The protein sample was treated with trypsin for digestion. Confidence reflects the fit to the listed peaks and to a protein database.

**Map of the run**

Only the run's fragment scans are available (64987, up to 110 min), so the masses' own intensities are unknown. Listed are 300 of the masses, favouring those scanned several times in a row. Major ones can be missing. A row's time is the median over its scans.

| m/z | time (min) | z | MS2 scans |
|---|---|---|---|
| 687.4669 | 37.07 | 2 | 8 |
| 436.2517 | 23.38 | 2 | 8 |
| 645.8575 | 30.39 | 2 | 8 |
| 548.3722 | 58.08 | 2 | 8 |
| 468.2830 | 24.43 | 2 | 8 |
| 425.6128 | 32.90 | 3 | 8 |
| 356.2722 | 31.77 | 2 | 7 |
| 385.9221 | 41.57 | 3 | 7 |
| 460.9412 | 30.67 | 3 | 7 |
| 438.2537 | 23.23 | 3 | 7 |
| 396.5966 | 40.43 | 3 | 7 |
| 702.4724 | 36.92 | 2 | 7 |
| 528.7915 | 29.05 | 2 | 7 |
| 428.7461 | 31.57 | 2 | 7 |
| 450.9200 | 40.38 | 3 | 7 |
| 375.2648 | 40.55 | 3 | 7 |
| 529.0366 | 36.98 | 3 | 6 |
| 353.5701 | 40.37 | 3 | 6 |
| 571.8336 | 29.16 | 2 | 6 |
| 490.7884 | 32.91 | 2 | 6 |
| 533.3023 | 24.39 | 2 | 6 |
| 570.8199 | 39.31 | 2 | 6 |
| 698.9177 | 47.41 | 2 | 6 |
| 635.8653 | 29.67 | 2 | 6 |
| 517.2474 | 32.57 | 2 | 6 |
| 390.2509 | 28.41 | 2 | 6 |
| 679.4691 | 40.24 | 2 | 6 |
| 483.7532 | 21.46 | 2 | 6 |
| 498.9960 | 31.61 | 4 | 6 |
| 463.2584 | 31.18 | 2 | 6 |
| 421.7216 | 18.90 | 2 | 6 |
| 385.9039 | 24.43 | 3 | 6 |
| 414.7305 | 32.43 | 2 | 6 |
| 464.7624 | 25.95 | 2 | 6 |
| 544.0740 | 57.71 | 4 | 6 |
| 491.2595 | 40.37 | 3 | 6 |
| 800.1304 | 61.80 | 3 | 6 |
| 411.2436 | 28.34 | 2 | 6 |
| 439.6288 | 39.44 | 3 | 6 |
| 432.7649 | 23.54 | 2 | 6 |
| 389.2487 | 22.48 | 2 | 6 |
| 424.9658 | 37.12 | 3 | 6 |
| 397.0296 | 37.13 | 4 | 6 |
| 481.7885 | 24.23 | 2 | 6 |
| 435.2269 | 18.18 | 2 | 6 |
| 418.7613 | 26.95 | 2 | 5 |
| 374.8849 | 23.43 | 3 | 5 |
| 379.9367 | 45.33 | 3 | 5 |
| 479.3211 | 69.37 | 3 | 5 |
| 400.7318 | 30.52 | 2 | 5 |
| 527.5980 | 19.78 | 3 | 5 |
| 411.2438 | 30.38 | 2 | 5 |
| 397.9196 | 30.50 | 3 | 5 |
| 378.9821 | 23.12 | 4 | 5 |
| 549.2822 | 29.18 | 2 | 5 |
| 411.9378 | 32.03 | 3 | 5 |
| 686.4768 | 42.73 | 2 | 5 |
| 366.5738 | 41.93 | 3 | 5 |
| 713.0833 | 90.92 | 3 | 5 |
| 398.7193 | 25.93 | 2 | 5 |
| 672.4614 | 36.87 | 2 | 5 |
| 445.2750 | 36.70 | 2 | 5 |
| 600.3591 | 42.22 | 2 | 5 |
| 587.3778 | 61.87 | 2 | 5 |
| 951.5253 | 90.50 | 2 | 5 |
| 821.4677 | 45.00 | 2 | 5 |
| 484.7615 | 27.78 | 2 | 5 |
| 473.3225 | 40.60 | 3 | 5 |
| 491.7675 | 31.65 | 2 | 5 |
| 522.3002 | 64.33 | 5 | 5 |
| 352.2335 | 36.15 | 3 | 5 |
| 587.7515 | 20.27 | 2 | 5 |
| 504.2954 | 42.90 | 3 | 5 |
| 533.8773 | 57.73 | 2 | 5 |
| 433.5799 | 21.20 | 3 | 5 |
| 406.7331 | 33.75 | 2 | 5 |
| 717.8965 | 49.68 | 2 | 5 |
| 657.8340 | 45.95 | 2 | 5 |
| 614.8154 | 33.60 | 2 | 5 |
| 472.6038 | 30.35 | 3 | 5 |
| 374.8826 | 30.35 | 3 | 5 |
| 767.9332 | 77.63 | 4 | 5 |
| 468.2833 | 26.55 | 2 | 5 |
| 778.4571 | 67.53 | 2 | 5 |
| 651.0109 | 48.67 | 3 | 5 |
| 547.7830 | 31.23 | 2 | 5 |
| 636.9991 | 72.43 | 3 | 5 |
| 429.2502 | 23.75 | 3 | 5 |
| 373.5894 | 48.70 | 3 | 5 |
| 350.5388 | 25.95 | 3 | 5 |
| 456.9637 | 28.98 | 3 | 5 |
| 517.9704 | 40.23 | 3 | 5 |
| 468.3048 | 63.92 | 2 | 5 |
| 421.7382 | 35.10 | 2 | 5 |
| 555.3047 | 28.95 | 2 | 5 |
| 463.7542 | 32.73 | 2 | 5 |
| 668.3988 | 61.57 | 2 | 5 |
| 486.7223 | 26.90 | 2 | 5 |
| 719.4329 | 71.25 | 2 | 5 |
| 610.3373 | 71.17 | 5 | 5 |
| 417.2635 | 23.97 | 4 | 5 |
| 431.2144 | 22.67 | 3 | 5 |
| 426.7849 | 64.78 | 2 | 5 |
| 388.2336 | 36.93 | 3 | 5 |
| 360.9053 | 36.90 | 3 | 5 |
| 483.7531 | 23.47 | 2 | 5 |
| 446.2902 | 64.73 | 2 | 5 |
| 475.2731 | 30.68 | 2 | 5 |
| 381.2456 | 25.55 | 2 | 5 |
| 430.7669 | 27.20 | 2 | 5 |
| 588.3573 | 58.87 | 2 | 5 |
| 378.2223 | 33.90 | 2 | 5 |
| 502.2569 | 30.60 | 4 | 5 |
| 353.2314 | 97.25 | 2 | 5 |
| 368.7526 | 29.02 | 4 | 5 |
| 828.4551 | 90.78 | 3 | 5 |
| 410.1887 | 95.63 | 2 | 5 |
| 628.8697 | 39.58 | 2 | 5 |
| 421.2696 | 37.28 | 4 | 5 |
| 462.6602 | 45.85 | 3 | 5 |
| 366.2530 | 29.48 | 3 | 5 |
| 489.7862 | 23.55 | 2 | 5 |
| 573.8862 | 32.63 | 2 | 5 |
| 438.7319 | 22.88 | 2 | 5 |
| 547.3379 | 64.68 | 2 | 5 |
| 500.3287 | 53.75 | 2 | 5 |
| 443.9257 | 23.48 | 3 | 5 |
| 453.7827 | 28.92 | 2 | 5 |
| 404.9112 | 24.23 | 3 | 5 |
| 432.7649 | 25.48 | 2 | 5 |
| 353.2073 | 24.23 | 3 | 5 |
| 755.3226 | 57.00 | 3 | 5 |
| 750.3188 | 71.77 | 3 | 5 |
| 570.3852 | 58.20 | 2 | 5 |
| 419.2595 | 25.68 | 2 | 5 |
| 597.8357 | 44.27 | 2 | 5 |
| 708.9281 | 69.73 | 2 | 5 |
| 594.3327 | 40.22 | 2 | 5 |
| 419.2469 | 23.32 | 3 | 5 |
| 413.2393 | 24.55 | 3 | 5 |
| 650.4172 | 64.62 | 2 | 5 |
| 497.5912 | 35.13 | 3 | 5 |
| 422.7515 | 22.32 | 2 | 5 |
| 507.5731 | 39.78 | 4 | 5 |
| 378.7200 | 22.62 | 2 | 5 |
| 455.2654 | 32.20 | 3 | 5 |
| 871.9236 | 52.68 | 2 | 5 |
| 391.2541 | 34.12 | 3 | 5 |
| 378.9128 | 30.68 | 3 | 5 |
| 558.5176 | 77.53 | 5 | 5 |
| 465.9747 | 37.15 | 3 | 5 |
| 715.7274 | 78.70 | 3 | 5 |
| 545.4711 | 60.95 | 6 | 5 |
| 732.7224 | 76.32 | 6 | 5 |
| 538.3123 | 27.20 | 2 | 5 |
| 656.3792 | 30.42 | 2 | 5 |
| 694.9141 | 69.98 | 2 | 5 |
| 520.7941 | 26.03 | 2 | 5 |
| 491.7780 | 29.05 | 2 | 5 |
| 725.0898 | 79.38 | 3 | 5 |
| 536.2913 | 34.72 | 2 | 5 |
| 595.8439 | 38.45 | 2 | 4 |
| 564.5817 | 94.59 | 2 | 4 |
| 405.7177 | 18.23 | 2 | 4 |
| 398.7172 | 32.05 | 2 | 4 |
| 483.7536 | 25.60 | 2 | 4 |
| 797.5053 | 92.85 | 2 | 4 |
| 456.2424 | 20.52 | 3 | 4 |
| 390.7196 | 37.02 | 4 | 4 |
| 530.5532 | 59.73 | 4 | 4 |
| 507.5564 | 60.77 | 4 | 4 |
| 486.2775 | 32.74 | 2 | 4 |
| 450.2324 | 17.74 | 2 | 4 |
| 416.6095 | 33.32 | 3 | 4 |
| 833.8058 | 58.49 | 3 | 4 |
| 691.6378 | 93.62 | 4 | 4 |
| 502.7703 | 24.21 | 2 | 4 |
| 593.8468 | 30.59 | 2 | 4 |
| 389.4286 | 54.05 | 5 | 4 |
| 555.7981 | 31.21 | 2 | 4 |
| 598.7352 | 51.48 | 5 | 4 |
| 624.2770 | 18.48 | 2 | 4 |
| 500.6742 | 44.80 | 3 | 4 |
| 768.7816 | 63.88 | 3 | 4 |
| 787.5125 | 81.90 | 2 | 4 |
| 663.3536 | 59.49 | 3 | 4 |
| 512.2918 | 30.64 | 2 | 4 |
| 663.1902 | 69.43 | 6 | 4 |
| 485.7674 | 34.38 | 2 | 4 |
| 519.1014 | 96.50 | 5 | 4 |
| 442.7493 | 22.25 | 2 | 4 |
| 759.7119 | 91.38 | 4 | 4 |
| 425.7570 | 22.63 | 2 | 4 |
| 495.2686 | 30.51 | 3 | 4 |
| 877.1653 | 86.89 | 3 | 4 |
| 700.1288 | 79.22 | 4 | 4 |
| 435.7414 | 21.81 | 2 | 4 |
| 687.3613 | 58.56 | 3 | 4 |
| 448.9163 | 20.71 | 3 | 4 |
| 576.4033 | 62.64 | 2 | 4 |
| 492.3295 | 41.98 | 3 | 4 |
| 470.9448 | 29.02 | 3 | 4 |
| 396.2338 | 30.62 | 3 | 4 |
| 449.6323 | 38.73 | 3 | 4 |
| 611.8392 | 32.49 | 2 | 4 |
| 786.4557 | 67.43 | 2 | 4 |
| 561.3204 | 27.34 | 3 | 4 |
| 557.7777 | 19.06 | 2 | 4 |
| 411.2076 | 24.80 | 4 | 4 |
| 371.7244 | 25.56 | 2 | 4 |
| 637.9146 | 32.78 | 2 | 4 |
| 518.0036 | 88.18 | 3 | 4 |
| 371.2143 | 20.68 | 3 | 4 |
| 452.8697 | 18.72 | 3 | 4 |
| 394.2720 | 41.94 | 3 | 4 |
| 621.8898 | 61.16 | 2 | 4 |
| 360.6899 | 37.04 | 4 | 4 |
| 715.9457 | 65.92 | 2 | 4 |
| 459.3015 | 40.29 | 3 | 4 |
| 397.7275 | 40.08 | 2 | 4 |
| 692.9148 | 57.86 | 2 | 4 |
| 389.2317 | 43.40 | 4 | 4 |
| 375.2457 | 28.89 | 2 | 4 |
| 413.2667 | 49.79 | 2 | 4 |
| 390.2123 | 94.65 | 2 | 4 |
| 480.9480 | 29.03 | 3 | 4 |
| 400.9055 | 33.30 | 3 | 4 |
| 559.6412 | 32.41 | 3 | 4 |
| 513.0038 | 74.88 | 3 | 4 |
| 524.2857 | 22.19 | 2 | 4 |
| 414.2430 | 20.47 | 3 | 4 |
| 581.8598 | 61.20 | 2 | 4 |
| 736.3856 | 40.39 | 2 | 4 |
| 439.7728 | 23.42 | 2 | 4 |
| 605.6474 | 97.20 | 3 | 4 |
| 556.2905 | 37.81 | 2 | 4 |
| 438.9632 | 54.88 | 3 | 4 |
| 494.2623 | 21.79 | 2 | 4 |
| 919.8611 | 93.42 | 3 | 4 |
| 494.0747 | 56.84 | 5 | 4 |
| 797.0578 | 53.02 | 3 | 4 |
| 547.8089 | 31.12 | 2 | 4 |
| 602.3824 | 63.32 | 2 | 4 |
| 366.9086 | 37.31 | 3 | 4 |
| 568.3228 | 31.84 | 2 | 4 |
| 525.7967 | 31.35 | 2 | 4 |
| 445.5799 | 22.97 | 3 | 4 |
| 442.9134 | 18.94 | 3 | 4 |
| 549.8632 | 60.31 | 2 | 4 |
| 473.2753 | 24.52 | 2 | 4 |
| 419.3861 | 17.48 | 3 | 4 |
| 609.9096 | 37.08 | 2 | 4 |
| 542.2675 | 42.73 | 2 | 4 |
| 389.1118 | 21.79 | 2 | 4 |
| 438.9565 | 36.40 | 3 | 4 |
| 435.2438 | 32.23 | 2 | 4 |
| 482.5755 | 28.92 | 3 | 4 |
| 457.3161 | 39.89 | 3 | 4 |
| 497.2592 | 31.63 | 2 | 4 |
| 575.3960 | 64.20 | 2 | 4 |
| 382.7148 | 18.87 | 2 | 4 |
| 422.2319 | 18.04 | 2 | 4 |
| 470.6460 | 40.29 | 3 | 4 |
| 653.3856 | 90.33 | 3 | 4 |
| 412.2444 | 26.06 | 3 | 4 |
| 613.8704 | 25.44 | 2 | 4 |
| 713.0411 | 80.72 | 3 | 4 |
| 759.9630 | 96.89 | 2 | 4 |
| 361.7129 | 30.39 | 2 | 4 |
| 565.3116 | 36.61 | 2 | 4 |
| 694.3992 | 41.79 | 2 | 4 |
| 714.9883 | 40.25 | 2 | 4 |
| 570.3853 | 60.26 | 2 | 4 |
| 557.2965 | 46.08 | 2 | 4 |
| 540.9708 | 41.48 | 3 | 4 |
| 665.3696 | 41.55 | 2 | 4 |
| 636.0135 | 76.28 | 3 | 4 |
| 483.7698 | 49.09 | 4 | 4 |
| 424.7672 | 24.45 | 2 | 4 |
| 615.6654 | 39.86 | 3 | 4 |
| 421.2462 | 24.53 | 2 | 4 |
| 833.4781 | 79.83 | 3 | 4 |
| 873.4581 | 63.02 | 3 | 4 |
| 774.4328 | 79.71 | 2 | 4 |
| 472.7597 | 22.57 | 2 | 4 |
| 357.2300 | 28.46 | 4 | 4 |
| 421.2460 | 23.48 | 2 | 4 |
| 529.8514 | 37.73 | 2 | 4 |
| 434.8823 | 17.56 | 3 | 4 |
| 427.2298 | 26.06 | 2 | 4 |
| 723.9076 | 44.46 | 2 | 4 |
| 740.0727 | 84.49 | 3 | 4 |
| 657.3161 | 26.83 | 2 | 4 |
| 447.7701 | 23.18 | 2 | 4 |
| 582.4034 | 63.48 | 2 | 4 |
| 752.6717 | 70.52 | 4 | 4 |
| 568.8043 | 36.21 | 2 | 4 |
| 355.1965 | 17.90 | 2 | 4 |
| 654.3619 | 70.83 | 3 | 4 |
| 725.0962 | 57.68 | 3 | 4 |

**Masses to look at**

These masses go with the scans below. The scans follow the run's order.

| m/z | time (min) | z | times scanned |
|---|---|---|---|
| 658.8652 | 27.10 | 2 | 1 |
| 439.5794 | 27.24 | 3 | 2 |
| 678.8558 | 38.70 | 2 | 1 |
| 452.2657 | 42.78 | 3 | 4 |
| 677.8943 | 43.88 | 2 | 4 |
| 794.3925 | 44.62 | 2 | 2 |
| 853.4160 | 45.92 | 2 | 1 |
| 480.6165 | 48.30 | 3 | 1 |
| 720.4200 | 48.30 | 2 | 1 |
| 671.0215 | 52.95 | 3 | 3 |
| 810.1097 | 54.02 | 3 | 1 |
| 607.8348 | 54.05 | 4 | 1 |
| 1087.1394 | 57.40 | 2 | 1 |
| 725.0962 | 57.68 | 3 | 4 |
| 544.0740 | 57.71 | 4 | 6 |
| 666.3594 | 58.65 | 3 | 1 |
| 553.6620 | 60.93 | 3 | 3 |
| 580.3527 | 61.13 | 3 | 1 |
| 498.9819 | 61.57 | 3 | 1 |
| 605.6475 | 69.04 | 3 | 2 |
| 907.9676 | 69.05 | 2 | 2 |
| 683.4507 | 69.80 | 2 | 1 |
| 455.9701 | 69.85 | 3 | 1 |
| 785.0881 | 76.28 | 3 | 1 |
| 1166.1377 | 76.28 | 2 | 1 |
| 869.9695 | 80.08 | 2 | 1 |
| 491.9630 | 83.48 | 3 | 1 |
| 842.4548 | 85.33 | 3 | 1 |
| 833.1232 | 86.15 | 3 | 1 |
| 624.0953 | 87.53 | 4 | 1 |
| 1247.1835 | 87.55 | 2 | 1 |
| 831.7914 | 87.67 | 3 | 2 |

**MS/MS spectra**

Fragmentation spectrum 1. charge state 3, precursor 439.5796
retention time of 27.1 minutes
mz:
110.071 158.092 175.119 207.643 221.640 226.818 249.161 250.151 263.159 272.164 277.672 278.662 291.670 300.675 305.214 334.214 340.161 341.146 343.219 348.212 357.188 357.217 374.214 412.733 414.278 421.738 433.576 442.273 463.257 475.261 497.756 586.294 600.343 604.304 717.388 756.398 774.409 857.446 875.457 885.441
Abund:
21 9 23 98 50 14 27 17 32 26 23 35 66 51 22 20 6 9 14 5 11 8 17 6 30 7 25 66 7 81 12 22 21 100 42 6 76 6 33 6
Peptide call: (tmtpro)-HTGLETQAR
Assignment confidence: 0.99
Identified fragments:
imm. H 110.071
y(1)-NH3 158.092
y(1) 175.119
b(1)^2 221.640
b(2)-H2O^2 263.159
b(2)^2 272.164
b(3)-H2O^2 291.670
b(3)^2 300.675
whole tag 305.214
b(4)-H2O^2 348.212
y(3)-NH3 357.188
b(4)^2 357.217
y(3) 374.214
b(5)-H2O^2 412.733
a(1) 414.278
b(5)^2 421.738
prec-H2O^3 433.576
b(1) 442.273
b(6)-H2O^2 463.257
y(4) 475.261
y(5)-H2O 586.294
b(3) 600.343
y(5) 604.304
y(6) 717.388
y(7)-H2O 756.398
y(7) 774.409
y(8)-H2O 857.446
y(8) 875.457

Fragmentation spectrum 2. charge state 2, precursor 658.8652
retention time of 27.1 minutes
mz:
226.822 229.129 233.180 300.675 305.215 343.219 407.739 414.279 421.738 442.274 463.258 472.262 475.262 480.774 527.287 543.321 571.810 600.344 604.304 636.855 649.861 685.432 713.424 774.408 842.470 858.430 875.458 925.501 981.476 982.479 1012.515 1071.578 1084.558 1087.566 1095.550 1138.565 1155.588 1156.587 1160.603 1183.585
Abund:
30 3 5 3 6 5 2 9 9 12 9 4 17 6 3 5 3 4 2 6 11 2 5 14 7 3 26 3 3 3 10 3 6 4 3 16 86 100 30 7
Same neutral mass as scan 1, at another charge and at about the same time. Recurring here: that scan's b(1), b(3), b(5)^2, y(4), y(5), y(7) and y(8).
Peptide call: (tmtpro)-HTGLETQAR
Assignment confidence: 0.99
Identified fragments:
y(2)-NH3 229.129
whole tag 305.215
a(1) 414.279
b(5)^2 421.738
b(1) 442.274
b(6)-H2O^2 463.258
b(6)^2 472.262
y(4) 475.262
b(7)-H2O^2 527.287
b(2) 543.321
b(8)^2 571.810
b(3) 600.344
y(5) 604.304
prec-H2O^2 649.861
a(4) 685.432
b(4) 713.424
y(7) 774.408
b(5) 842.470
y(8)-NH3 858.430
y(8) 875.458
b(6)-H2O 925.501
b(7) 1071.578

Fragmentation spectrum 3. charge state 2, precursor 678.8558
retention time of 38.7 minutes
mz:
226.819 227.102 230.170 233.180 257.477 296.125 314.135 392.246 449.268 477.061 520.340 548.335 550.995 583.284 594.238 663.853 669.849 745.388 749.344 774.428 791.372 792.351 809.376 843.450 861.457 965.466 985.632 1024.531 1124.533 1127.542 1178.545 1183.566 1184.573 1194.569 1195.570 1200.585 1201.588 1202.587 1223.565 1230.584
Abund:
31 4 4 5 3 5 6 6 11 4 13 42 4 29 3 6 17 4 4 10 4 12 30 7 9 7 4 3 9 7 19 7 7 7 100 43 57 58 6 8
Peptide call: (tmtpro)-SGVPESYASR
Assignment confidence: 0.99
Identified fragments:
int PES-H2O 296.125
int PES 314.135
b(1) 392.246
b(2) 449.268
a(3) 520.340
b(3) 548.335
y(5) 583.284
prec-H2O^2 669.849
b(5) 774.428
y(7)-H2O 791.372
y(7)-NH3 792.351
y(7) 809.376
b(6)-H2O 843.450
b(6) 861.457
y(9) 965.466
b(7) 1024.531

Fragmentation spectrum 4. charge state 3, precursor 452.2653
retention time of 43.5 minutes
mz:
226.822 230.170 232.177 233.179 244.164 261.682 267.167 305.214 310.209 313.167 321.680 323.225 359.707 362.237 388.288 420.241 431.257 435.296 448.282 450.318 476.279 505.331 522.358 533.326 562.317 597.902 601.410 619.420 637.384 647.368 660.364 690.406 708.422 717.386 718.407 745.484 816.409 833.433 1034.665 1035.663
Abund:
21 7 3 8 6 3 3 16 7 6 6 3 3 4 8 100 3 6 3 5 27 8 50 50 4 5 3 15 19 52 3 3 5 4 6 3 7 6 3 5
Peptide call: (tmtpro)-N(deam)INADAK(tmtpro)
Assignment confidence: 0.99
Identified fragments:
y(2)^2 261.682
whole tag 305.214
b(1) 420.241
a(2) 505.331
y(2) 522.358
b(2) 533.326
y(3) 637.384
b(3) 647.368
y(4)-H2O 690.406
y(4) 708.422
b(4) 718.407
b(5)-NH3 816.409
b(5) 833.433

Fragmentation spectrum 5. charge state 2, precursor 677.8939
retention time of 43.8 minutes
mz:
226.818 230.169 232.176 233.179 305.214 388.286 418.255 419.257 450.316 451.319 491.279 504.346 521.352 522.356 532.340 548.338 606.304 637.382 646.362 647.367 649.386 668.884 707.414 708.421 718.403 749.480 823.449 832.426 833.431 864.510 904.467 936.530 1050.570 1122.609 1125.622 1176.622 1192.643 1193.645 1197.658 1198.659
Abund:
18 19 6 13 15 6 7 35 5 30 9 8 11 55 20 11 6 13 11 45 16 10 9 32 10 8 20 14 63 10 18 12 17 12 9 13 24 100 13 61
Same neutral mass as scan 4, in a different charge state and at about the same time. A modification may sit on another residue here, which would move the fragments between the two sites. Recurring here: scan 4's b(3), b(4), b(5), y(2), y(3) and y(4).
Peptide call: (tmtpro)-NIN(deam)ADAK(tmtpro)
Assignment confidence: 0.99
Identified fragments:
whole tag 305.214
b(1) 419.257
y(1) 451.319
a(2) 504.346
y(2) 522.356
b(2) 532.340
y(3) 637.382
b(3) 647.367
prec-H2O^2 668.884
y(4) 708.421
b(4) 718.403
y(5) 823.449
b(5) 833.431
b(6) 904.467
y(6) 936.530

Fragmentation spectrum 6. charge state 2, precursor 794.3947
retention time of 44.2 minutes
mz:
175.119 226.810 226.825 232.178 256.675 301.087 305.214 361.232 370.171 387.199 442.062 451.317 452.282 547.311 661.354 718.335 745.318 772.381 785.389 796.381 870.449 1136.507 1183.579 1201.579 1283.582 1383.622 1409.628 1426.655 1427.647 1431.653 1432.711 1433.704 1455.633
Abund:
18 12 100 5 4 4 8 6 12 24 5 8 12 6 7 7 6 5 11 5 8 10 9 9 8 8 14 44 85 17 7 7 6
Peptide call: (tmtpro)-FSTTETTEPDR
Assignment confidence: 0.90
Identified fragments:
y(1) 175.119
whole tag 305.214
y(3)-NH3 370.171
y(3) 387.199
b(1) 452.282
y(6) 718.335
prec-H2O^2 785.389
b(5) 870.449
y(10) 1136.507
b(8)-H2O 1183.579
b(8) 1201.579

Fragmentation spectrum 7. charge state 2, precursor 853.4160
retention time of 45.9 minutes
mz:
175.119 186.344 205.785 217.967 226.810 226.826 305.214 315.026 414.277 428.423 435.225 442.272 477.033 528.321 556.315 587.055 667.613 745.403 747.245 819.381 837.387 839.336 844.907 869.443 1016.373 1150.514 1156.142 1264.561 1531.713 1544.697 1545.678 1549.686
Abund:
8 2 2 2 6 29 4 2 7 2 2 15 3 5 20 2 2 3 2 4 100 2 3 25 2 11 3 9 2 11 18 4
Peptide call: (tmtpro)-HNPTDPTWYDR
Assignment confidence: 0.90
Identified fragments:
y(1) 175.119
whole tag 305.214
a(1) 414.277
b(5)^2 435.225
b(1) 442.272
a(2) 528.321
b(2) 556.315
y(6)-H2O 819.381
y(6) 837.387
prec-NH3^2 844.907
b(5) 869.443
y(9) 1150.514
y(10) 1264.561
b(10) 1531.713

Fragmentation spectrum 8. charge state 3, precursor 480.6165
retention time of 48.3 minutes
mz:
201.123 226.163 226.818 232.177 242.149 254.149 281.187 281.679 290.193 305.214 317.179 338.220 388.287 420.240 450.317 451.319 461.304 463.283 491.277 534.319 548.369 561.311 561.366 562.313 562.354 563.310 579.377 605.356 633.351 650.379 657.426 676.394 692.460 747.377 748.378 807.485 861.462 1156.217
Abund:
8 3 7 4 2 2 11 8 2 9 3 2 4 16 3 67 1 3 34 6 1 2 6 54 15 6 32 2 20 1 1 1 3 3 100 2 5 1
Peptide call: (tmtpro)-DAAADLQK(tmtpro)
Assignment confidence: 0.99
Identified fragments:
y(1)^2 226.163
int LQ 242.149
y(2)-NH3^2 281.679
y(2)^2 290.193
whole tag 305.214
y(3)-NH3^2 338.220
b(1) 420.240
y(1) 451.319
a(2) 463.283
b(2) 491.277
a(3) 534.319
y(2)-H2O 561.366
b(3) 562.313
y(2)-NH3 562.354
y(2) 579.377
a(4) 605.356
b(4) 633.351
y(3) 692.460
b(5) 748.378
y(4) 807.485
b(6) 861.462

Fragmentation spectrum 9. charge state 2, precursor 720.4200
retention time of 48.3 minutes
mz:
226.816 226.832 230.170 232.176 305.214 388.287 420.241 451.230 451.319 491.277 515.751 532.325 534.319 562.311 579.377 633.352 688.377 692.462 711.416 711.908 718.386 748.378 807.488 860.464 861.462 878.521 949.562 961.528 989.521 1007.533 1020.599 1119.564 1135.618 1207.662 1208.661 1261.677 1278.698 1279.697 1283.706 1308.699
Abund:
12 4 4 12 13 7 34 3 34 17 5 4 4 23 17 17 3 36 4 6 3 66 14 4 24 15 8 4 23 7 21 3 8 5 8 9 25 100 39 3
Same neutral mass as scan 8, at another charge and at about the same time. Recurring here: that scan's b(3), b(4), b(5), b(6), y(1), y(2), y(3) and y(4).
Peptide call: (tmtpro)-DAAADLQK(tmtpro)
Assignment confidence: 0.99
Identified fragments:
whole tag 305.214
b(1) 420.241
y(1) 451.319
b(2) 491.277
a(3) 534.319
b(3) 562.311
y(2) 579.377
b(4) 633.352
y(3) 692.462
prec-H2O^2 711.416
prec-NH3^2 711.908
b(5) 748.378
y(4) 807.488
b(6) 861.462
y(5) 878.521
y(6) 949.562
a(7) 961.528
b(7) 989.521
y(7) 1020.599

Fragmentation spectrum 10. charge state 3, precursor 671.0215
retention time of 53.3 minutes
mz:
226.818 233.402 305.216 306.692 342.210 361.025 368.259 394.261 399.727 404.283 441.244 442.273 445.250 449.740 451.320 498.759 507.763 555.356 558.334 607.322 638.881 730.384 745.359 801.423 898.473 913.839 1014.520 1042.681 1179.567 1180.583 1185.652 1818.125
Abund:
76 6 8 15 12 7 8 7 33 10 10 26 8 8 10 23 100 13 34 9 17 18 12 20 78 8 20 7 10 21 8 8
Peptide call: (tmtpro)-HLGADTDVPAGDIGVGGR
Assignment confidence: 0.99
Identified fragments:
whole tag 305.216
b(3)^2 306.692
b(4)^2 342.210
b(5)^2 399.727
b(6)-H2O^2 441.244
b(1) 442.273
y(5) 445.250
y(10)^2 449.740
b(7)-H2O^2 498.759
b(7)^2 507.763
b(2) 555.356
y(6) 558.334
y(13)^2 607.322
y(8) 730.384
y(9) 801.423
y(10) 898.473
b(7) 1014.520

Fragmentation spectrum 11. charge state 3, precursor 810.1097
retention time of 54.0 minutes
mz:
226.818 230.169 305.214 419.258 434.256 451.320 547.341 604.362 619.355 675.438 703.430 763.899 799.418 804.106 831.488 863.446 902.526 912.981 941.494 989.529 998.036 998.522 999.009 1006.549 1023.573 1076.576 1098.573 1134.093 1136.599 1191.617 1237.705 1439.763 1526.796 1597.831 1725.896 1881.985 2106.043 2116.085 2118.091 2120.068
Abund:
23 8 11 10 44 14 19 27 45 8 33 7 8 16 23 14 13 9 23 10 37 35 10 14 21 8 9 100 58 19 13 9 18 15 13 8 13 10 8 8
Peptide call: (tmtpro)-ELGVQASSDTIGETERK(tmtpro)
Assignment confidence: 0.99
Identified fragments:
whole tag 305.214
y(4)^2 419.258
b(1) 434.256
y(1) 451.320
b(2) 547.341
b(3) 604.362
y(8)^2 619.355
a(4) 675.438
b(4) 703.430
y(11)^2 763.899
y(12)^2 799.418
prec-H2O^3 804.106
b(5) 831.488
y(13)^2 863.446
b(6) 902.526
y(14)^2 912.981
y(15)^2 941.494
y(16)-NH3^2 989.529
y(16)^2 998.036
y(6)-NH3 1006.549
y(6) 1023.573
b(9) 1191.617
y(8) 1237.705
y(10) 1439.763
y(11) 1526.796
y(12) 1597.831
y(13) 1725.896
y(15) 1881.985

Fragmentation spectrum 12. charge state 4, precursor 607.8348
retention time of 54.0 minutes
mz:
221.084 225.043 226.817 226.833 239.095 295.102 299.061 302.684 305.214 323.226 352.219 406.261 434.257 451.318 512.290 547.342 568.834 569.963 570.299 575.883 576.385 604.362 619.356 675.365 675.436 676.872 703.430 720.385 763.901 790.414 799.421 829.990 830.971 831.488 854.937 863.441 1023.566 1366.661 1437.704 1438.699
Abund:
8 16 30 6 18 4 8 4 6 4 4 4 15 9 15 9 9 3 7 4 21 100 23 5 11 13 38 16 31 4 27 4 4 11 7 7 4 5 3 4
Same neutral mass as scan 11, in a different charge state and at about the same time. The peaks in common include scan 11's b(4), b(5), y(1), y(6), y(8)^2, y(11)^2, y(12)^2 and y(13)^2.
Peptide call: (tmtpro)-ELGVQASSDTIGETERK(tmtpro)
Assignment confidence: 0.99
Identified fragments:
whole tag 305.214
a(1) 406.261
b(1) 434.257
y(1) 451.318
y(6)^2 512.290
b(2) 547.342
y(7)^2 568.834
b(3) 604.362
y(8)^2 619.356
a(4) 675.436
y(9)^2 676.872
b(4) 703.430
y(10)^2 720.385
y(11)^2 763.901
y(12)-H2O^2 790.414
y(12)^2 799.421
b(5) 831.488
y(13)-NH3^2 854.937
y(13)^2 863.441
y(6) 1023.566

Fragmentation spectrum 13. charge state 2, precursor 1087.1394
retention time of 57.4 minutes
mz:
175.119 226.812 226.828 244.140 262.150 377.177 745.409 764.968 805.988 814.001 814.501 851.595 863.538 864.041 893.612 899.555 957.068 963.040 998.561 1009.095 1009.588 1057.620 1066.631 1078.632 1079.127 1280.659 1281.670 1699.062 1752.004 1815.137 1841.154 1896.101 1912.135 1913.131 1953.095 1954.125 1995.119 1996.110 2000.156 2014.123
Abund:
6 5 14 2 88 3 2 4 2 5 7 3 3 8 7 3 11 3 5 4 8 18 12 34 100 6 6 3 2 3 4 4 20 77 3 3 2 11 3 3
Peptide call: (tmtpro)-K(tmtpro)RPFYQVVVADSR
Assignment confidence: 0.99
Identified fragments:
y(1) 175.119
y(2)-H2O 244.140
y(2) 262.150
y(3) 377.177
b(8)^2 814.001
b(8)^2 iso1 814.501
b(9)^2 863.538
b(2) 893.612
prec-NH3^2 1078.632
y(11) 1280.659
y(11) iso1 1281.670
b(11) 1912.135

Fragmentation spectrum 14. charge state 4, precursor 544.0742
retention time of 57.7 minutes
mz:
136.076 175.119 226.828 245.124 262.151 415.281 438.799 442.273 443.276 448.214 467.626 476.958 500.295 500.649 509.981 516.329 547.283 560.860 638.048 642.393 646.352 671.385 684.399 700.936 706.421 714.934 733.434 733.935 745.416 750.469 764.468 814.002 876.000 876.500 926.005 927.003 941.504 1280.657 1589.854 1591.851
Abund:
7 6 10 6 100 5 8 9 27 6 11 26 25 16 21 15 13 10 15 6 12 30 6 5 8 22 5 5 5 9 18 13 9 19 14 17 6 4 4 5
The same neutral mass as scan 13, at another charge and at about the same time. Recurring here: that scan's b(8)^2, y(1), y(2) and y(11).
Peptide call: (tmtpro)-K(tmtpro)RPFYQVVVADSR
Assignment confidence: 0.99
Identified fragments:
imm. Y 136.076
y(1) 175.119
y(2)-NH3 245.124
y(2) 262.151
b(2)-NH3^2 438.799
y(4) 448.214
b(6)^3 476.958
b(7)^3 509.981
y(5) 547.283
b(4)-NH3^2 560.860
b(11)^3 638.048
b(5)-NH3^2 642.393
y(6) 646.352
b(6)-NH3^2 706.421
b(6)^2 714.934
y(7) 745.416
b(7)^2 764.468
b(8)^2 814.002
y(11) 1280.657

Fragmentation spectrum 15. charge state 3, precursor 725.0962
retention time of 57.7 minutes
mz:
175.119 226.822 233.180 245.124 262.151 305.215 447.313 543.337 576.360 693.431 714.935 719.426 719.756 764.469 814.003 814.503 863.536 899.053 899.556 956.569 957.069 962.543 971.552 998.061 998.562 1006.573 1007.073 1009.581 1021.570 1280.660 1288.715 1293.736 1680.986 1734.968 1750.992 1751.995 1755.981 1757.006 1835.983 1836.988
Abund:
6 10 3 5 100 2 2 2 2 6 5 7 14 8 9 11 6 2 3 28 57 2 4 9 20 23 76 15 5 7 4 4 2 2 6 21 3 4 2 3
Same neutral mass as scan 14, at another charge and at about the same time. Recurring here: scan 14's b(6)^2, b(7)^2, b(8)^2, y(1), y(2) and y(11).
Peptide call: (tmtpro)-K(tmtpro)RPFYQVVVADSR
Assignment confidence: 0.99
Identified fragments:
y(1) 175.119
y(2)-NH3 245.124
y(2) 262.151
whole tag 305.215
b(2)^2 447.313
b(6)^2 714.935
prec-NH3^3 719.426
prec-NH3^3 iso1 719.756
b(7)^2 764.469
b(8)^2 814.003
b(8)^2 iso1 814.503
b(9)^2 863.536
b(10)^2 899.053
b(10)^2 iso1 899.556
b(11)^2 956.569
b(11)^2 iso1 957.069
y(11) 1280.660

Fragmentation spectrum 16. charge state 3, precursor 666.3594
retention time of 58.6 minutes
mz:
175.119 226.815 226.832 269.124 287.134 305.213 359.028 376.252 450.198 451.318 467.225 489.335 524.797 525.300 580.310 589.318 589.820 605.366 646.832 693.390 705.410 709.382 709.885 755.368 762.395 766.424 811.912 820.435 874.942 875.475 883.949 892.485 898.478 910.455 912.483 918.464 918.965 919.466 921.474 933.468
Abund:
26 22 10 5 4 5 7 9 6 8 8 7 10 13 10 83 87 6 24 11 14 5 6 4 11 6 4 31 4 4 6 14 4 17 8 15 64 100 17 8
Peptide call: (tmtpro)-ALTDDERAQLLYER
Assignment confidence: 0.99
Identified fragments:
y(1) 175.119
y(2)-NH3 287.134
whole tag 305.213
b(1) 376.252
y(3)-NH3 450.198
y(3) 467.225
b(2) 489.335
y(8)^2 524.797
y(8)^2 iso1 525.300
y(4) 580.310
y(9)^2 589.318
y(9)^2 iso1 589.820
y(10)^2 646.832
y(5) 693.390
b(4) 705.410
b(10)^2 709.382
b(10)^2 iso1 709.885
b(5) 820.435
y(7) 892.485

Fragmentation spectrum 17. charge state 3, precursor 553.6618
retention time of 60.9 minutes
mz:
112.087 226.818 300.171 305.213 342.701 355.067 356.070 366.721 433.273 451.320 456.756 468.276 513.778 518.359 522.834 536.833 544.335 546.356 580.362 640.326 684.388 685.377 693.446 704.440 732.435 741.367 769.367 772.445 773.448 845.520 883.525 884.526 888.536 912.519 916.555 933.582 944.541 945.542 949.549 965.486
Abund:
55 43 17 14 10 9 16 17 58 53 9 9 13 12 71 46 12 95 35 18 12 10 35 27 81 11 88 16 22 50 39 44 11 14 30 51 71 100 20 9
Peptide call: unassigned

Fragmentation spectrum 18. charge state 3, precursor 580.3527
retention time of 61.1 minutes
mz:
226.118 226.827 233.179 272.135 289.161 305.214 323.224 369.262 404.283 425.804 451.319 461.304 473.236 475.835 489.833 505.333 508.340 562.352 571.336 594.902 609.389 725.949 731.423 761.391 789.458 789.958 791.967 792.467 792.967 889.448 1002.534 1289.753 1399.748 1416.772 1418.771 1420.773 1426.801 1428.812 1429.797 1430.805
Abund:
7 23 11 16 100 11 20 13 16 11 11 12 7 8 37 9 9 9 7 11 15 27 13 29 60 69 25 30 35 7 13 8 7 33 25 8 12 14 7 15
Peptide call: (tmtpro)-K(tmtpro)IQPLFDNR
Assignment confidence: 0.99
Identified fragments:
y(2)-NH3 272.135
y(2) 289.161
whole tag 305.214
b(1)^2 369.262
b(2)^2 425.804
int PLFD 473.236
b(3)^2 489.833
b(5)^2 594.902
b(7)^2 725.949
y(6) 761.391
y(7) 889.448
y(8) 1002.534

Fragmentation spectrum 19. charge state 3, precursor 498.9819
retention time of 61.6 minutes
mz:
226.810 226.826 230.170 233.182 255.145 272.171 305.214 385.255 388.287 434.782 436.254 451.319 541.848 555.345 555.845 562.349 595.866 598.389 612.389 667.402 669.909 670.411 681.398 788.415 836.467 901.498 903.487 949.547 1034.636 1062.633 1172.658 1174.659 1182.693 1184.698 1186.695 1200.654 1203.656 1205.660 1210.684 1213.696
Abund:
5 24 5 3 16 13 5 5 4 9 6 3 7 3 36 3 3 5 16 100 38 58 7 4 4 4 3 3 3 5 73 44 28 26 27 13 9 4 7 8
Peptide call: (tmtpro)-MK(tmtpro)ELIPR
Assignment confidence: 0.95
Identified fragments:
y(2)-NH3 255.145
y(2) 272.171
whole tag 305.214
y(3) 385.255
b(2)^2 434.782
b(1) 436.254
b(4)^2 555.845
b(5)^2 612.389

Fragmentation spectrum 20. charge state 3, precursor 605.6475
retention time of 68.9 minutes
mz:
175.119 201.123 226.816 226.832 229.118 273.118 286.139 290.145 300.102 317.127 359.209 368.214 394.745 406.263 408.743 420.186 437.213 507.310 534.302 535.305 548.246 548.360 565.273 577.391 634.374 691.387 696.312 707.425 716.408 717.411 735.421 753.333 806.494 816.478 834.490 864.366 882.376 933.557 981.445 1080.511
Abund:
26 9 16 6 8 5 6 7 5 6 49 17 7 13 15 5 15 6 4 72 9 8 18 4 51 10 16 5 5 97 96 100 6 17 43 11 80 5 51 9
Peptide call: (tmtpro)-TEVTVVEGMQFDR
Assignment confidence: 0.99
Identified fragments:
y(1) 175.119
int VT 201.123
int EV 229.118
y(2)-NH3 273.118
int VEG 286.139
y(2) 290.145
int GMQ 317.127
b(1) 406.263
y(3)-NH3 420.186
y(3) 437.213
a(2) 507.310
b(2) 535.305
y(4)-NH3 548.246
y(4) 565.273
b(3) 634.374
y(5) 696.312
a(4) 707.425
b(4)-H2O 717.411
b(4) 735.421
y(6) 753.333
a(5) 806.494
b(5)-H2O 816.478
b(5) 834.490
y(7)-H2O 864.366
y(7) 882.376
b(6) 933.557
y(8) 981.445
y(9) 1080.511

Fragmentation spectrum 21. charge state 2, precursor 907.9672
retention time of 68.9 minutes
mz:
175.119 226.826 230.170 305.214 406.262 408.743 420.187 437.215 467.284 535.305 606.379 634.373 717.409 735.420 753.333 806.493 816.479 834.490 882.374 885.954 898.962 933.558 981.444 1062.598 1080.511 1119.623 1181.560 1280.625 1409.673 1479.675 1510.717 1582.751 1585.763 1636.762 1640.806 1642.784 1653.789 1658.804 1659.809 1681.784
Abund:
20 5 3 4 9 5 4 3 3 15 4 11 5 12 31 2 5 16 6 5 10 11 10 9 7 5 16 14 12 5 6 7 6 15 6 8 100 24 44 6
The same neutral mass as scan 20, at another charge and at about the same time. The peaks in common include scan 20's b(5), b(6), y(1), y(3), y(6), y(7), y(8) and y(9).
Peptide call: (tmtpro)-TEVTVVEGMQFDR
Assignment confidence: 0.99
Identified fragments:
y(1) 175.119
whole tag 305.214
b(1) 406.262
y(3)-NH3 420.187
y(3) 437.215
b(2) 535.305
a(3) 606.379
b(3) 634.373
b(4)-H2O 717.409
b(4) 735.420
y(6) 753.333
a(5) 806.493
b(5)-H2O 816.479
b(5) 834.490
y(7) 882.374
prec-H2O^2 898.962
b(6) 933.558
y(8) 981.444
b(7) 1062.598
y(9) 1080.511
b(8) 1119.623
y(10) 1181.560
y(11) 1280.625
y(12) 1409.673
b(12) 1640.806

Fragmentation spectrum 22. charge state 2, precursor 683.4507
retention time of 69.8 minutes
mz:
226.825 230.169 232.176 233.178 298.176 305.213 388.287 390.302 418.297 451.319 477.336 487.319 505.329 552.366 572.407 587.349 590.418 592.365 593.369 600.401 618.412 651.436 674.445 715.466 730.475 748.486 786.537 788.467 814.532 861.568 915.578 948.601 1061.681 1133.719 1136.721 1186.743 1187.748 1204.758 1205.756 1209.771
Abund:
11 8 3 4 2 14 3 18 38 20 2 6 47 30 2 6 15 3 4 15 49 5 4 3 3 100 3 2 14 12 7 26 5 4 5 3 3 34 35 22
Peptide call: (tmtpro)-ISLPVTK(tmtpro)
Assignment confidence: 0.99
Identified fragments:
int SLP 298.176
whole tag 305.213
a(1) 390.302
b(1) 418.297
y(1) 451.319
a(2) 477.336
b(2)-H2O 487.319
b(2) 505.329
y(2) 552.366
a(3) 590.418
b(3)-H2O 600.401
b(3) 618.412
y(3) 651.436
prec-H2O^2 674.445
b(4) 715.466
y(4)-H2O 730.475
y(4) 748.486
a(5) 786.537
b(5) 814.532
y(5) 861.568
b(6) 915.578
y(6) 948.601

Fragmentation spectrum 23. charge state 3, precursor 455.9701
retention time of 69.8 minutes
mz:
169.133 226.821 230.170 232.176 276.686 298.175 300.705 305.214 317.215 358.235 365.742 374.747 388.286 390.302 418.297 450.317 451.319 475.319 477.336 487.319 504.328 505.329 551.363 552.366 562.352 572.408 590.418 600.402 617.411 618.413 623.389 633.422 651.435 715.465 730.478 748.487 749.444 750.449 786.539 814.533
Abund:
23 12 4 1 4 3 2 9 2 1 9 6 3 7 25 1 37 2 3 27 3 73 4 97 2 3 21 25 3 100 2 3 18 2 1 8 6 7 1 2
The same neutral mass as scan 22, in a different charge state and at about the same time. The peaks in common include that scan's b(2), b(3), b(4), b(5), y(1), y(2), y(3) and y(4).
Peptide call: (tmtpro)-ISLPVTK(tmtpro)
Assignment confidence: 0.99
Identified fragments:
y(2)^2 276.686
int SLP 298.175
whole tag 305.214
y(3)-H2O^2 317.215
y(4)-H2O^2 365.742
y(4)^2 374.747
a(1) 390.302
b(1) 418.297
y(1) 451.319
a(2) 477.336
b(2)-H2O 487.319
b(2) 505.329
y(2) 552.366
a(3) 590.418
b(3)-H2O 600.402
b(3) 618.413
y(3)-H2O 633.422
y(3) 651.435
b(4) 715.465
y(4)-H2O 730.478
y(4) 748.487
a(5) 786.539
b(5) 814.533

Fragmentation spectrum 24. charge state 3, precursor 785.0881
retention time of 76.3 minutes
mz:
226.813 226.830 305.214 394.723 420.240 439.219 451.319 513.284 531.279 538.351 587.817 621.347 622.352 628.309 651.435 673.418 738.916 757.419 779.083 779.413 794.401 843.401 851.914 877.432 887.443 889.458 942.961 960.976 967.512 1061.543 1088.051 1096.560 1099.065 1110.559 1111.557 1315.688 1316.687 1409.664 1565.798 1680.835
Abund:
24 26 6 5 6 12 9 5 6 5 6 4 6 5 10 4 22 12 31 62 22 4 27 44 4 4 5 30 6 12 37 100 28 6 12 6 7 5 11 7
Peptide call: (tmtpro)-DRGEDALIIYDDLSK(tmtpro) + a sodium ion in place of a proton (+21.982 Da) (site open)
Assignment confidence: 0.90
Identified fragments:
whole tag 305.214
y(4)^2 394.723
b(1) 420.240
b(5)^2 439.219
y(1) 451.319
b(7)^2 531.279
y(2) 538.351
b(8)^2 587.817
y(3) 651.435
y(10)^2 738.916
prec-H2O^3 779.083
prec-NH3^3 779.413
b(12)-NH3^2 843.401
b(12)^2 851.914
b(5) 877.432
y(13)^2 889.458
b(14)-H2O^2 942.961
y(14)^2 967.512
b(7) 1061.543
b(11) 1565.798

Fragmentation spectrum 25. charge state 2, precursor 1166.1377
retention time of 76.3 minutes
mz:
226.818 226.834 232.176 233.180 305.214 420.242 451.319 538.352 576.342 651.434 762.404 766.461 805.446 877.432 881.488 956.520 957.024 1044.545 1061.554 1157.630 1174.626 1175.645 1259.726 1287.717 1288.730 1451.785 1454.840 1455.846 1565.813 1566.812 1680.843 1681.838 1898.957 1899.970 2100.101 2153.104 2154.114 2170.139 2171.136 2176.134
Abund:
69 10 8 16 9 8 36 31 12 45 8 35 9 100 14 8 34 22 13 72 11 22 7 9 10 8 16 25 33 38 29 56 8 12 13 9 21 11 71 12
Against scan 24, this peptide measures about 21.98 Da lighter. Shared peaks include scan 24's b(1), b(5), b(7), b(11), y(1), y(2) and y(3). Shifted by that mass, divided by the ion's charge: scan 24's y(14)^2 to 956.520.
Peptide call: (tmtpro)-DRGEDALIIYDDLSK(tmtpro)
Assignment confidence: 0.99
Identified fragments:
whole tag 305.214
b(1) 420.242
y(1) 451.319
y(2) 538.352
b(2) 576.342
y(3) 651.434
b(4) 762.404
y(4) 766.461
b(5) 877.432
y(5) 881.488
y(14)^2 956.520
y(6) 1044.545
b(7) 1061.554
y(7) 1157.630
b(8) 1174.626
a(9) 1259.726
b(9) 1287.717
b(9) iso1 1288.730
y(10) 1454.840
y(10) iso1 1455.846
b(11) 1565.813
b(11) iso1 1566.812
b(12) 1680.843
b(12) iso1 1681.838

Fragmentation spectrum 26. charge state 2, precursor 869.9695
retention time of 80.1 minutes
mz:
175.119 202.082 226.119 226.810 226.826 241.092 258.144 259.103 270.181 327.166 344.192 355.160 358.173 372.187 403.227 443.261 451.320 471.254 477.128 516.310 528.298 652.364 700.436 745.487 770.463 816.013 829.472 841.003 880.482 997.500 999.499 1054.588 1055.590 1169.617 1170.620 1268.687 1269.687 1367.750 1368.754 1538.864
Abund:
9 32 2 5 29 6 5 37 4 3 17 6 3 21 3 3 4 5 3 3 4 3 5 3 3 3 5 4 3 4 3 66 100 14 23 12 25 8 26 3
Peptide call: NSGIVVDPQELALLDR
Assignment confidence: 0.99
Identified fragments:
y(1) 175.119
b(2) 202.082
int PQ 226.119
b(3)-H2O 241.092
int SGI 258.144
b(3) 259.103
int GIV 270.181
a(4) 344.192
b(4)-NH3 355.160
b(4) 372.187
y(3) 403.227
a(5) 443.261
b(5) 471.254
y(4) 516.310
int PQELAL 652.364
y(6) 700.436
y(7) 829.472
y(9) 1054.588
y(10) 1169.617
y(11) 1268.687
y(12) 1367.750

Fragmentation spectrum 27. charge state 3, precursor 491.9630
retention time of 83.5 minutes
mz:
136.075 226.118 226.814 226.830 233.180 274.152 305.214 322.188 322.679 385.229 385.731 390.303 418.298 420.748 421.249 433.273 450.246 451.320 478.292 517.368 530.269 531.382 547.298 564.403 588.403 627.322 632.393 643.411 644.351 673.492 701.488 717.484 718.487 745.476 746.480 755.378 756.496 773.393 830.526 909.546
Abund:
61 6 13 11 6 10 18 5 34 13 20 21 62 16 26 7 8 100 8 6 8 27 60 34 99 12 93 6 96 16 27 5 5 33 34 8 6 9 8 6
Peptide call: (tmtpro)-LLGLEPPQFR
Assignment confidence: 0.99
Identified fragments:
int PQ 226.118
y(4)^2 274.152
whole tag 305.214
y(2) 322.188
y(5)^2 322.679
a(1) 390.303
b(1) 418.298
y(3) 450.246
y(4)-NH3 530.269
b(2) 531.382
y(4) 547.298
b(3) 588.403
y(5)-NH3 627.322
y(5) 644.351
a(4) 673.492
b(4) 701.488
y(6)-H2O 755.378
y(6) 773.393
b(5) 830.526

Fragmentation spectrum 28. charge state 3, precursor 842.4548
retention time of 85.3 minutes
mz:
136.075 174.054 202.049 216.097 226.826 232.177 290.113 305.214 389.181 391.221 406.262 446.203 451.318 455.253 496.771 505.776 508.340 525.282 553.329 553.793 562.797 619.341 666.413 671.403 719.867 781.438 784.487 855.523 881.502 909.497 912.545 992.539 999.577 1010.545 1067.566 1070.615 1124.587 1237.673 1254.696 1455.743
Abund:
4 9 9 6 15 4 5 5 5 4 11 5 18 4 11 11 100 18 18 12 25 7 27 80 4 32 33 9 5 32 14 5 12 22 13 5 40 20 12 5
Peptide call: (tmtpro)-TFLDQTGGLW(diox)ASGALYGK(tmtpro)
Assignment confidence: 0.90
Identified fragments:
imm. Y 136.075
int TGG 216.097
int W(diox)A 290.113
whole tag 305.214
int GLW(diox) 389.181
b(1) 406.262
int GGLW(diox) 446.203
y(1) 451.318
y(2) 508.340
b(2) 553.329
b(3) 666.413
y(3) 671.403
b(4) 781.438
y(4) 784.487
y(5) 855.523
a(5) 881.502
b(5) 909.497
y(6) 912.545
b(6)-H2O 992.539
y(7) 999.577
b(6) 1010.545
b(7) 1067.566
y(8) 1070.615
b(8) 1124.587
b(9) 1237.673
b(10) 1455.743

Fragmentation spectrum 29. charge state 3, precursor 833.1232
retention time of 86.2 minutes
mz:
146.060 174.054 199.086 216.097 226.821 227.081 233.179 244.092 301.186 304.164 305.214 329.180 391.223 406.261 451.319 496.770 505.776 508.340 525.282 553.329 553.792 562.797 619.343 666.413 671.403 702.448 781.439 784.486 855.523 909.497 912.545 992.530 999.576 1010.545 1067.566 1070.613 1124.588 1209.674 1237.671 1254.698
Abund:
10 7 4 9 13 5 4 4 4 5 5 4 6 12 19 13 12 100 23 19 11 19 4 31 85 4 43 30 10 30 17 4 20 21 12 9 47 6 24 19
Compared with scan 28, the neutral mass is about 27.99 Da lighter. The peaks in common include scan 28's y(1), y(2), y(3), y(4), y(5), y(6), y(7) and y(8).
Peptide call: (tmtpro)-TFLDQTGGLW(kyn)ASGALYGK(tmtpro)
Assignment confidence: 0.90
Identified fragments:
int TGG 216.097
int DQ 244.092
int LW(kyn) 304.164
whole tag 305.214
int TGGL 329.180
b(1) 406.261
y(1) 451.319
y(2) 508.340
b(2) 553.329
b(3) 666.413
y(3) 671.403
b(4) 781.439
y(4) 784.486
y(5) 855.523
b(5) 909.497
y(6) 912.545
b(6)-H2O 992.530
y(7) 999.576
b(6) 1010.545
b(7) 1067.566
y(8) 1070.613
b(8) 1124.588
a(9) 1209.674
b(9) 1237.671

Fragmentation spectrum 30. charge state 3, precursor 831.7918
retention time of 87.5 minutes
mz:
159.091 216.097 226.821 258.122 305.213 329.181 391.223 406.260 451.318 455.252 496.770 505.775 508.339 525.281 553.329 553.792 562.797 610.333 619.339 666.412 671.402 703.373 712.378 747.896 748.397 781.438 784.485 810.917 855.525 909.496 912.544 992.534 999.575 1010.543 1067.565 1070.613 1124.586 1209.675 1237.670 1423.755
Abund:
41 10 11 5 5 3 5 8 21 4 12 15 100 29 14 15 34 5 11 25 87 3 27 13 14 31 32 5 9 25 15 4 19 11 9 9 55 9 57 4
Compared with scan 29, this peptide measures about 3.99 Da lighter. Recurring here: that scan's y(1), y(2), y(3), y(4), y(5), y(6), y(7) and y(8).
Peptide call: (tmtpro)-TFLDQTGGLWASGALYGK(tmtpro)
Assignment confidence: 0.99
Identified fragments:
imm. W 159.091
int TGG 216.097
int WA 258.122
whole tag 305.213
int TGGL 329.181
b(1) 406.260
y(1) 451.318
y(2) 508.339
b(2) 553.329
b(3) 666.412
y(3) 671.402
b(4) 781.438
y(4) 784.485
y(5) 855.525
b(5) 909.496
y(6) 912.544
b(6)-H2O 992.534
y(7) 999.575
b(6) 1010.543
b(7) 1067.565
y(8) 1070.613
b(8) 1124.586
a(9) 1209.675
b(9) 1237.670
b(10) 1423.755

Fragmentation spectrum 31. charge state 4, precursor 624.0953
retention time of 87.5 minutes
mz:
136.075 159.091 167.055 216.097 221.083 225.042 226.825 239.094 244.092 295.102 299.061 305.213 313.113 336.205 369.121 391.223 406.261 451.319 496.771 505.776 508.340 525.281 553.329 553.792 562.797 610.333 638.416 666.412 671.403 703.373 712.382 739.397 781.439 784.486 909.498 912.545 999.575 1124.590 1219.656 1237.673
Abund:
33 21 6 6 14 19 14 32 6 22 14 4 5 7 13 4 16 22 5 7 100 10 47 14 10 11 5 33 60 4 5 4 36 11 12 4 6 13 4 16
The same neutral mass as scan 30, at another charge and at about the same time. Shared peaks include scan 30's b(8), b(9), y(1), y(2), y(3), y(4), y(6) and y(7).
Peptide call: (tmtpro)-TFLDQTGGLWASGALYGK(tmtpro)
Assignment confidence: 0.99
Identified fragments:
imm. Y 136.075
imm. W 159.091
int TGG 216.097
int DQ 244.092
whole tag 305.213
y(3)^2 336.205
b(1) 406.261
y(1) 451.319
y(2) 508.340
b(2) 553.329
a(3) 638.416
b(3) 666.412
y(3) 671.403
b(4) 781.439
y(4) 784.486
b(5) 909.498
y(6) 912.545
y(7) 999.575
b(8) 1124.590
b(9)-H2O 1219.656
b(9) 1237.673

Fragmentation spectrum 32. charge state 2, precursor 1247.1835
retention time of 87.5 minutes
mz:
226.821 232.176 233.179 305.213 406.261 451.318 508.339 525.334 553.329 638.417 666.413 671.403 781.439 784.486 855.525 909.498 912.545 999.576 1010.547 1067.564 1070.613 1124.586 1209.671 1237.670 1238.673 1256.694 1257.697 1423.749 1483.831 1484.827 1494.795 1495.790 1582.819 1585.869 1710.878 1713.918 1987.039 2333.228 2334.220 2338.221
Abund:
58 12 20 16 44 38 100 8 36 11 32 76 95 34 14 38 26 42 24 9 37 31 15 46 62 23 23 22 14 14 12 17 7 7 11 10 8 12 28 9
The same neutral mass as scan 31, in a different charge state and at about the same time. Shared peaks include that scan's b(8), b(9), y(1), y(2), y(3), y(4), y(6) and y(7).
Peptide call: (tmtpro)-TFLDQTGGLWASGALYGK(tmtpro)
Assignment confidence: 0.99
Identified fragments:
whole tag 305.213
b(1) 406.261
y(1) 451.318
y(2) 508.339
a(2) 525.334
b(2) 553.329
a(3) 638.417
b(3) 666.413
y(3) 671.403
b(4) 781.439
y(4) 784.486
y(5) 855.525
b(5) 909.498
y(6) 912.545
y(7) 999.576
b(6) 1010.547
b(7) 1067.564
y(8) 1070.613
b(8) 1124.586
a(9) 1209.671
b(9) 1237.670
prec-NH3^2 1238.673
y(9) 1256.694
y(9) iso1 1257.697
b(10) 1423.749
y(12) 1483.831
y(12) iso1 1484.827
b(11) 1494.795
b(11) iso1 1495.790

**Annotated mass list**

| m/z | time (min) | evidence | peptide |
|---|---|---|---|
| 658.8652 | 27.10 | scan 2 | (tmtpro)-HTGLETQAR |
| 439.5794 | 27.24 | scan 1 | (tmtpro)-HTGLETQAR |
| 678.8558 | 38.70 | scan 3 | (tmtpro)-SGVPESYASR |
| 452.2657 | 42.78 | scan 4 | (tmtpro)-N(deam)INADAK(tmtpro) |
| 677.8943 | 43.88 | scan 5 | (tmtpro)-NIN(deam)ADAK(tmtpro) |
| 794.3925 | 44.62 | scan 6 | (tmtpro)-FSTTETTEPDR |
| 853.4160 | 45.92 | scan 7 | (tmtpro)-HNPTDPTWYDR |
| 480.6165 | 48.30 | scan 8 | (tmtpro)-DAAADLQK(tmtpro) |
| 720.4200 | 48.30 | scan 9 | (tmtpro)-DAAADLQK(tmtpro) |
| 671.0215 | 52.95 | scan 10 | (tmtpro)-HLGADTDVPAGDIGVGGR |
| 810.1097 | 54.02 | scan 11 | (tmtpro)-ELGVQASSDTIGETERK(tmtpro) |
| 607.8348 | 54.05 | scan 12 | (tmtpro)-ELGVQASSDTIGETERK(tmtpro) |
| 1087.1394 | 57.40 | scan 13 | (tmtpro)-K(tmtpro)RPFYQVVVADSR |
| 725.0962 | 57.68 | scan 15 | (tmtpro)-K(tmtpro)RPFYQVVVADSR |
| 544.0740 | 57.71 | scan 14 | (tmtpro)-K(tmtpro)RPFYQVVVADSR |
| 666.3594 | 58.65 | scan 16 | (tmtpro)-ALTDDERAQLLYER |
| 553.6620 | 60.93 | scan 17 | unlabelled |
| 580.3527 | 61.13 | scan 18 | (tmtpro)-K(tmtpro)IQPLFDNR |
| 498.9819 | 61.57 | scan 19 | (tmtpro)-MK(tmtpro)ELIPR |
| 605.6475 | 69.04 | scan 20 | (tmtpro)-TEVTVVEGMQFDR |
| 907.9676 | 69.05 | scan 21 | (tmtpro)-TEVTVVEGMQFDR |
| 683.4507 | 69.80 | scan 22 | (tmtpro)-ISLPVTK(tmtpro) |
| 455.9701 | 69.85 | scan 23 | (tmtpro)-ISLPVTK(tmtpro) |
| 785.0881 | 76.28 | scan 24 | (tmtpro)-DRGEDALIIYDDLSK(tmtpro), carrying a sodium ion in place of a proton (+21.982 Da) at an undetermined site |
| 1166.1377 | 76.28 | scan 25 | (tmtpro)-DRGEDALIIYDDLSK(tmtpro) |
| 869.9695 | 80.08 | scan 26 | NSGIVVDPQELALLDR |
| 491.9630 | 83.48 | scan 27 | (tmtpro)-LLGLEPPQFR |
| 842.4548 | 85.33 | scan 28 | (tmtpro)-TFLDQTGGLW(diox)ASGALYGK(tmtpro) |
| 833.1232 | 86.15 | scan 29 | (tmtpro)-TFLDQTGGLW(kyn)ASGALYGK(tmtpro) |
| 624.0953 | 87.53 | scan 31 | (tmtpro)-TFLDQTGGLWASGALYGK(tmtpro) |
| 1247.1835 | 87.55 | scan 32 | (tmtpro)-TFLDQTGGLWASGALYGK(tmtpro) |
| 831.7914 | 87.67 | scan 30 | (tmtpro)-TFLDQTGGLWASGALYGK(tmtpro) |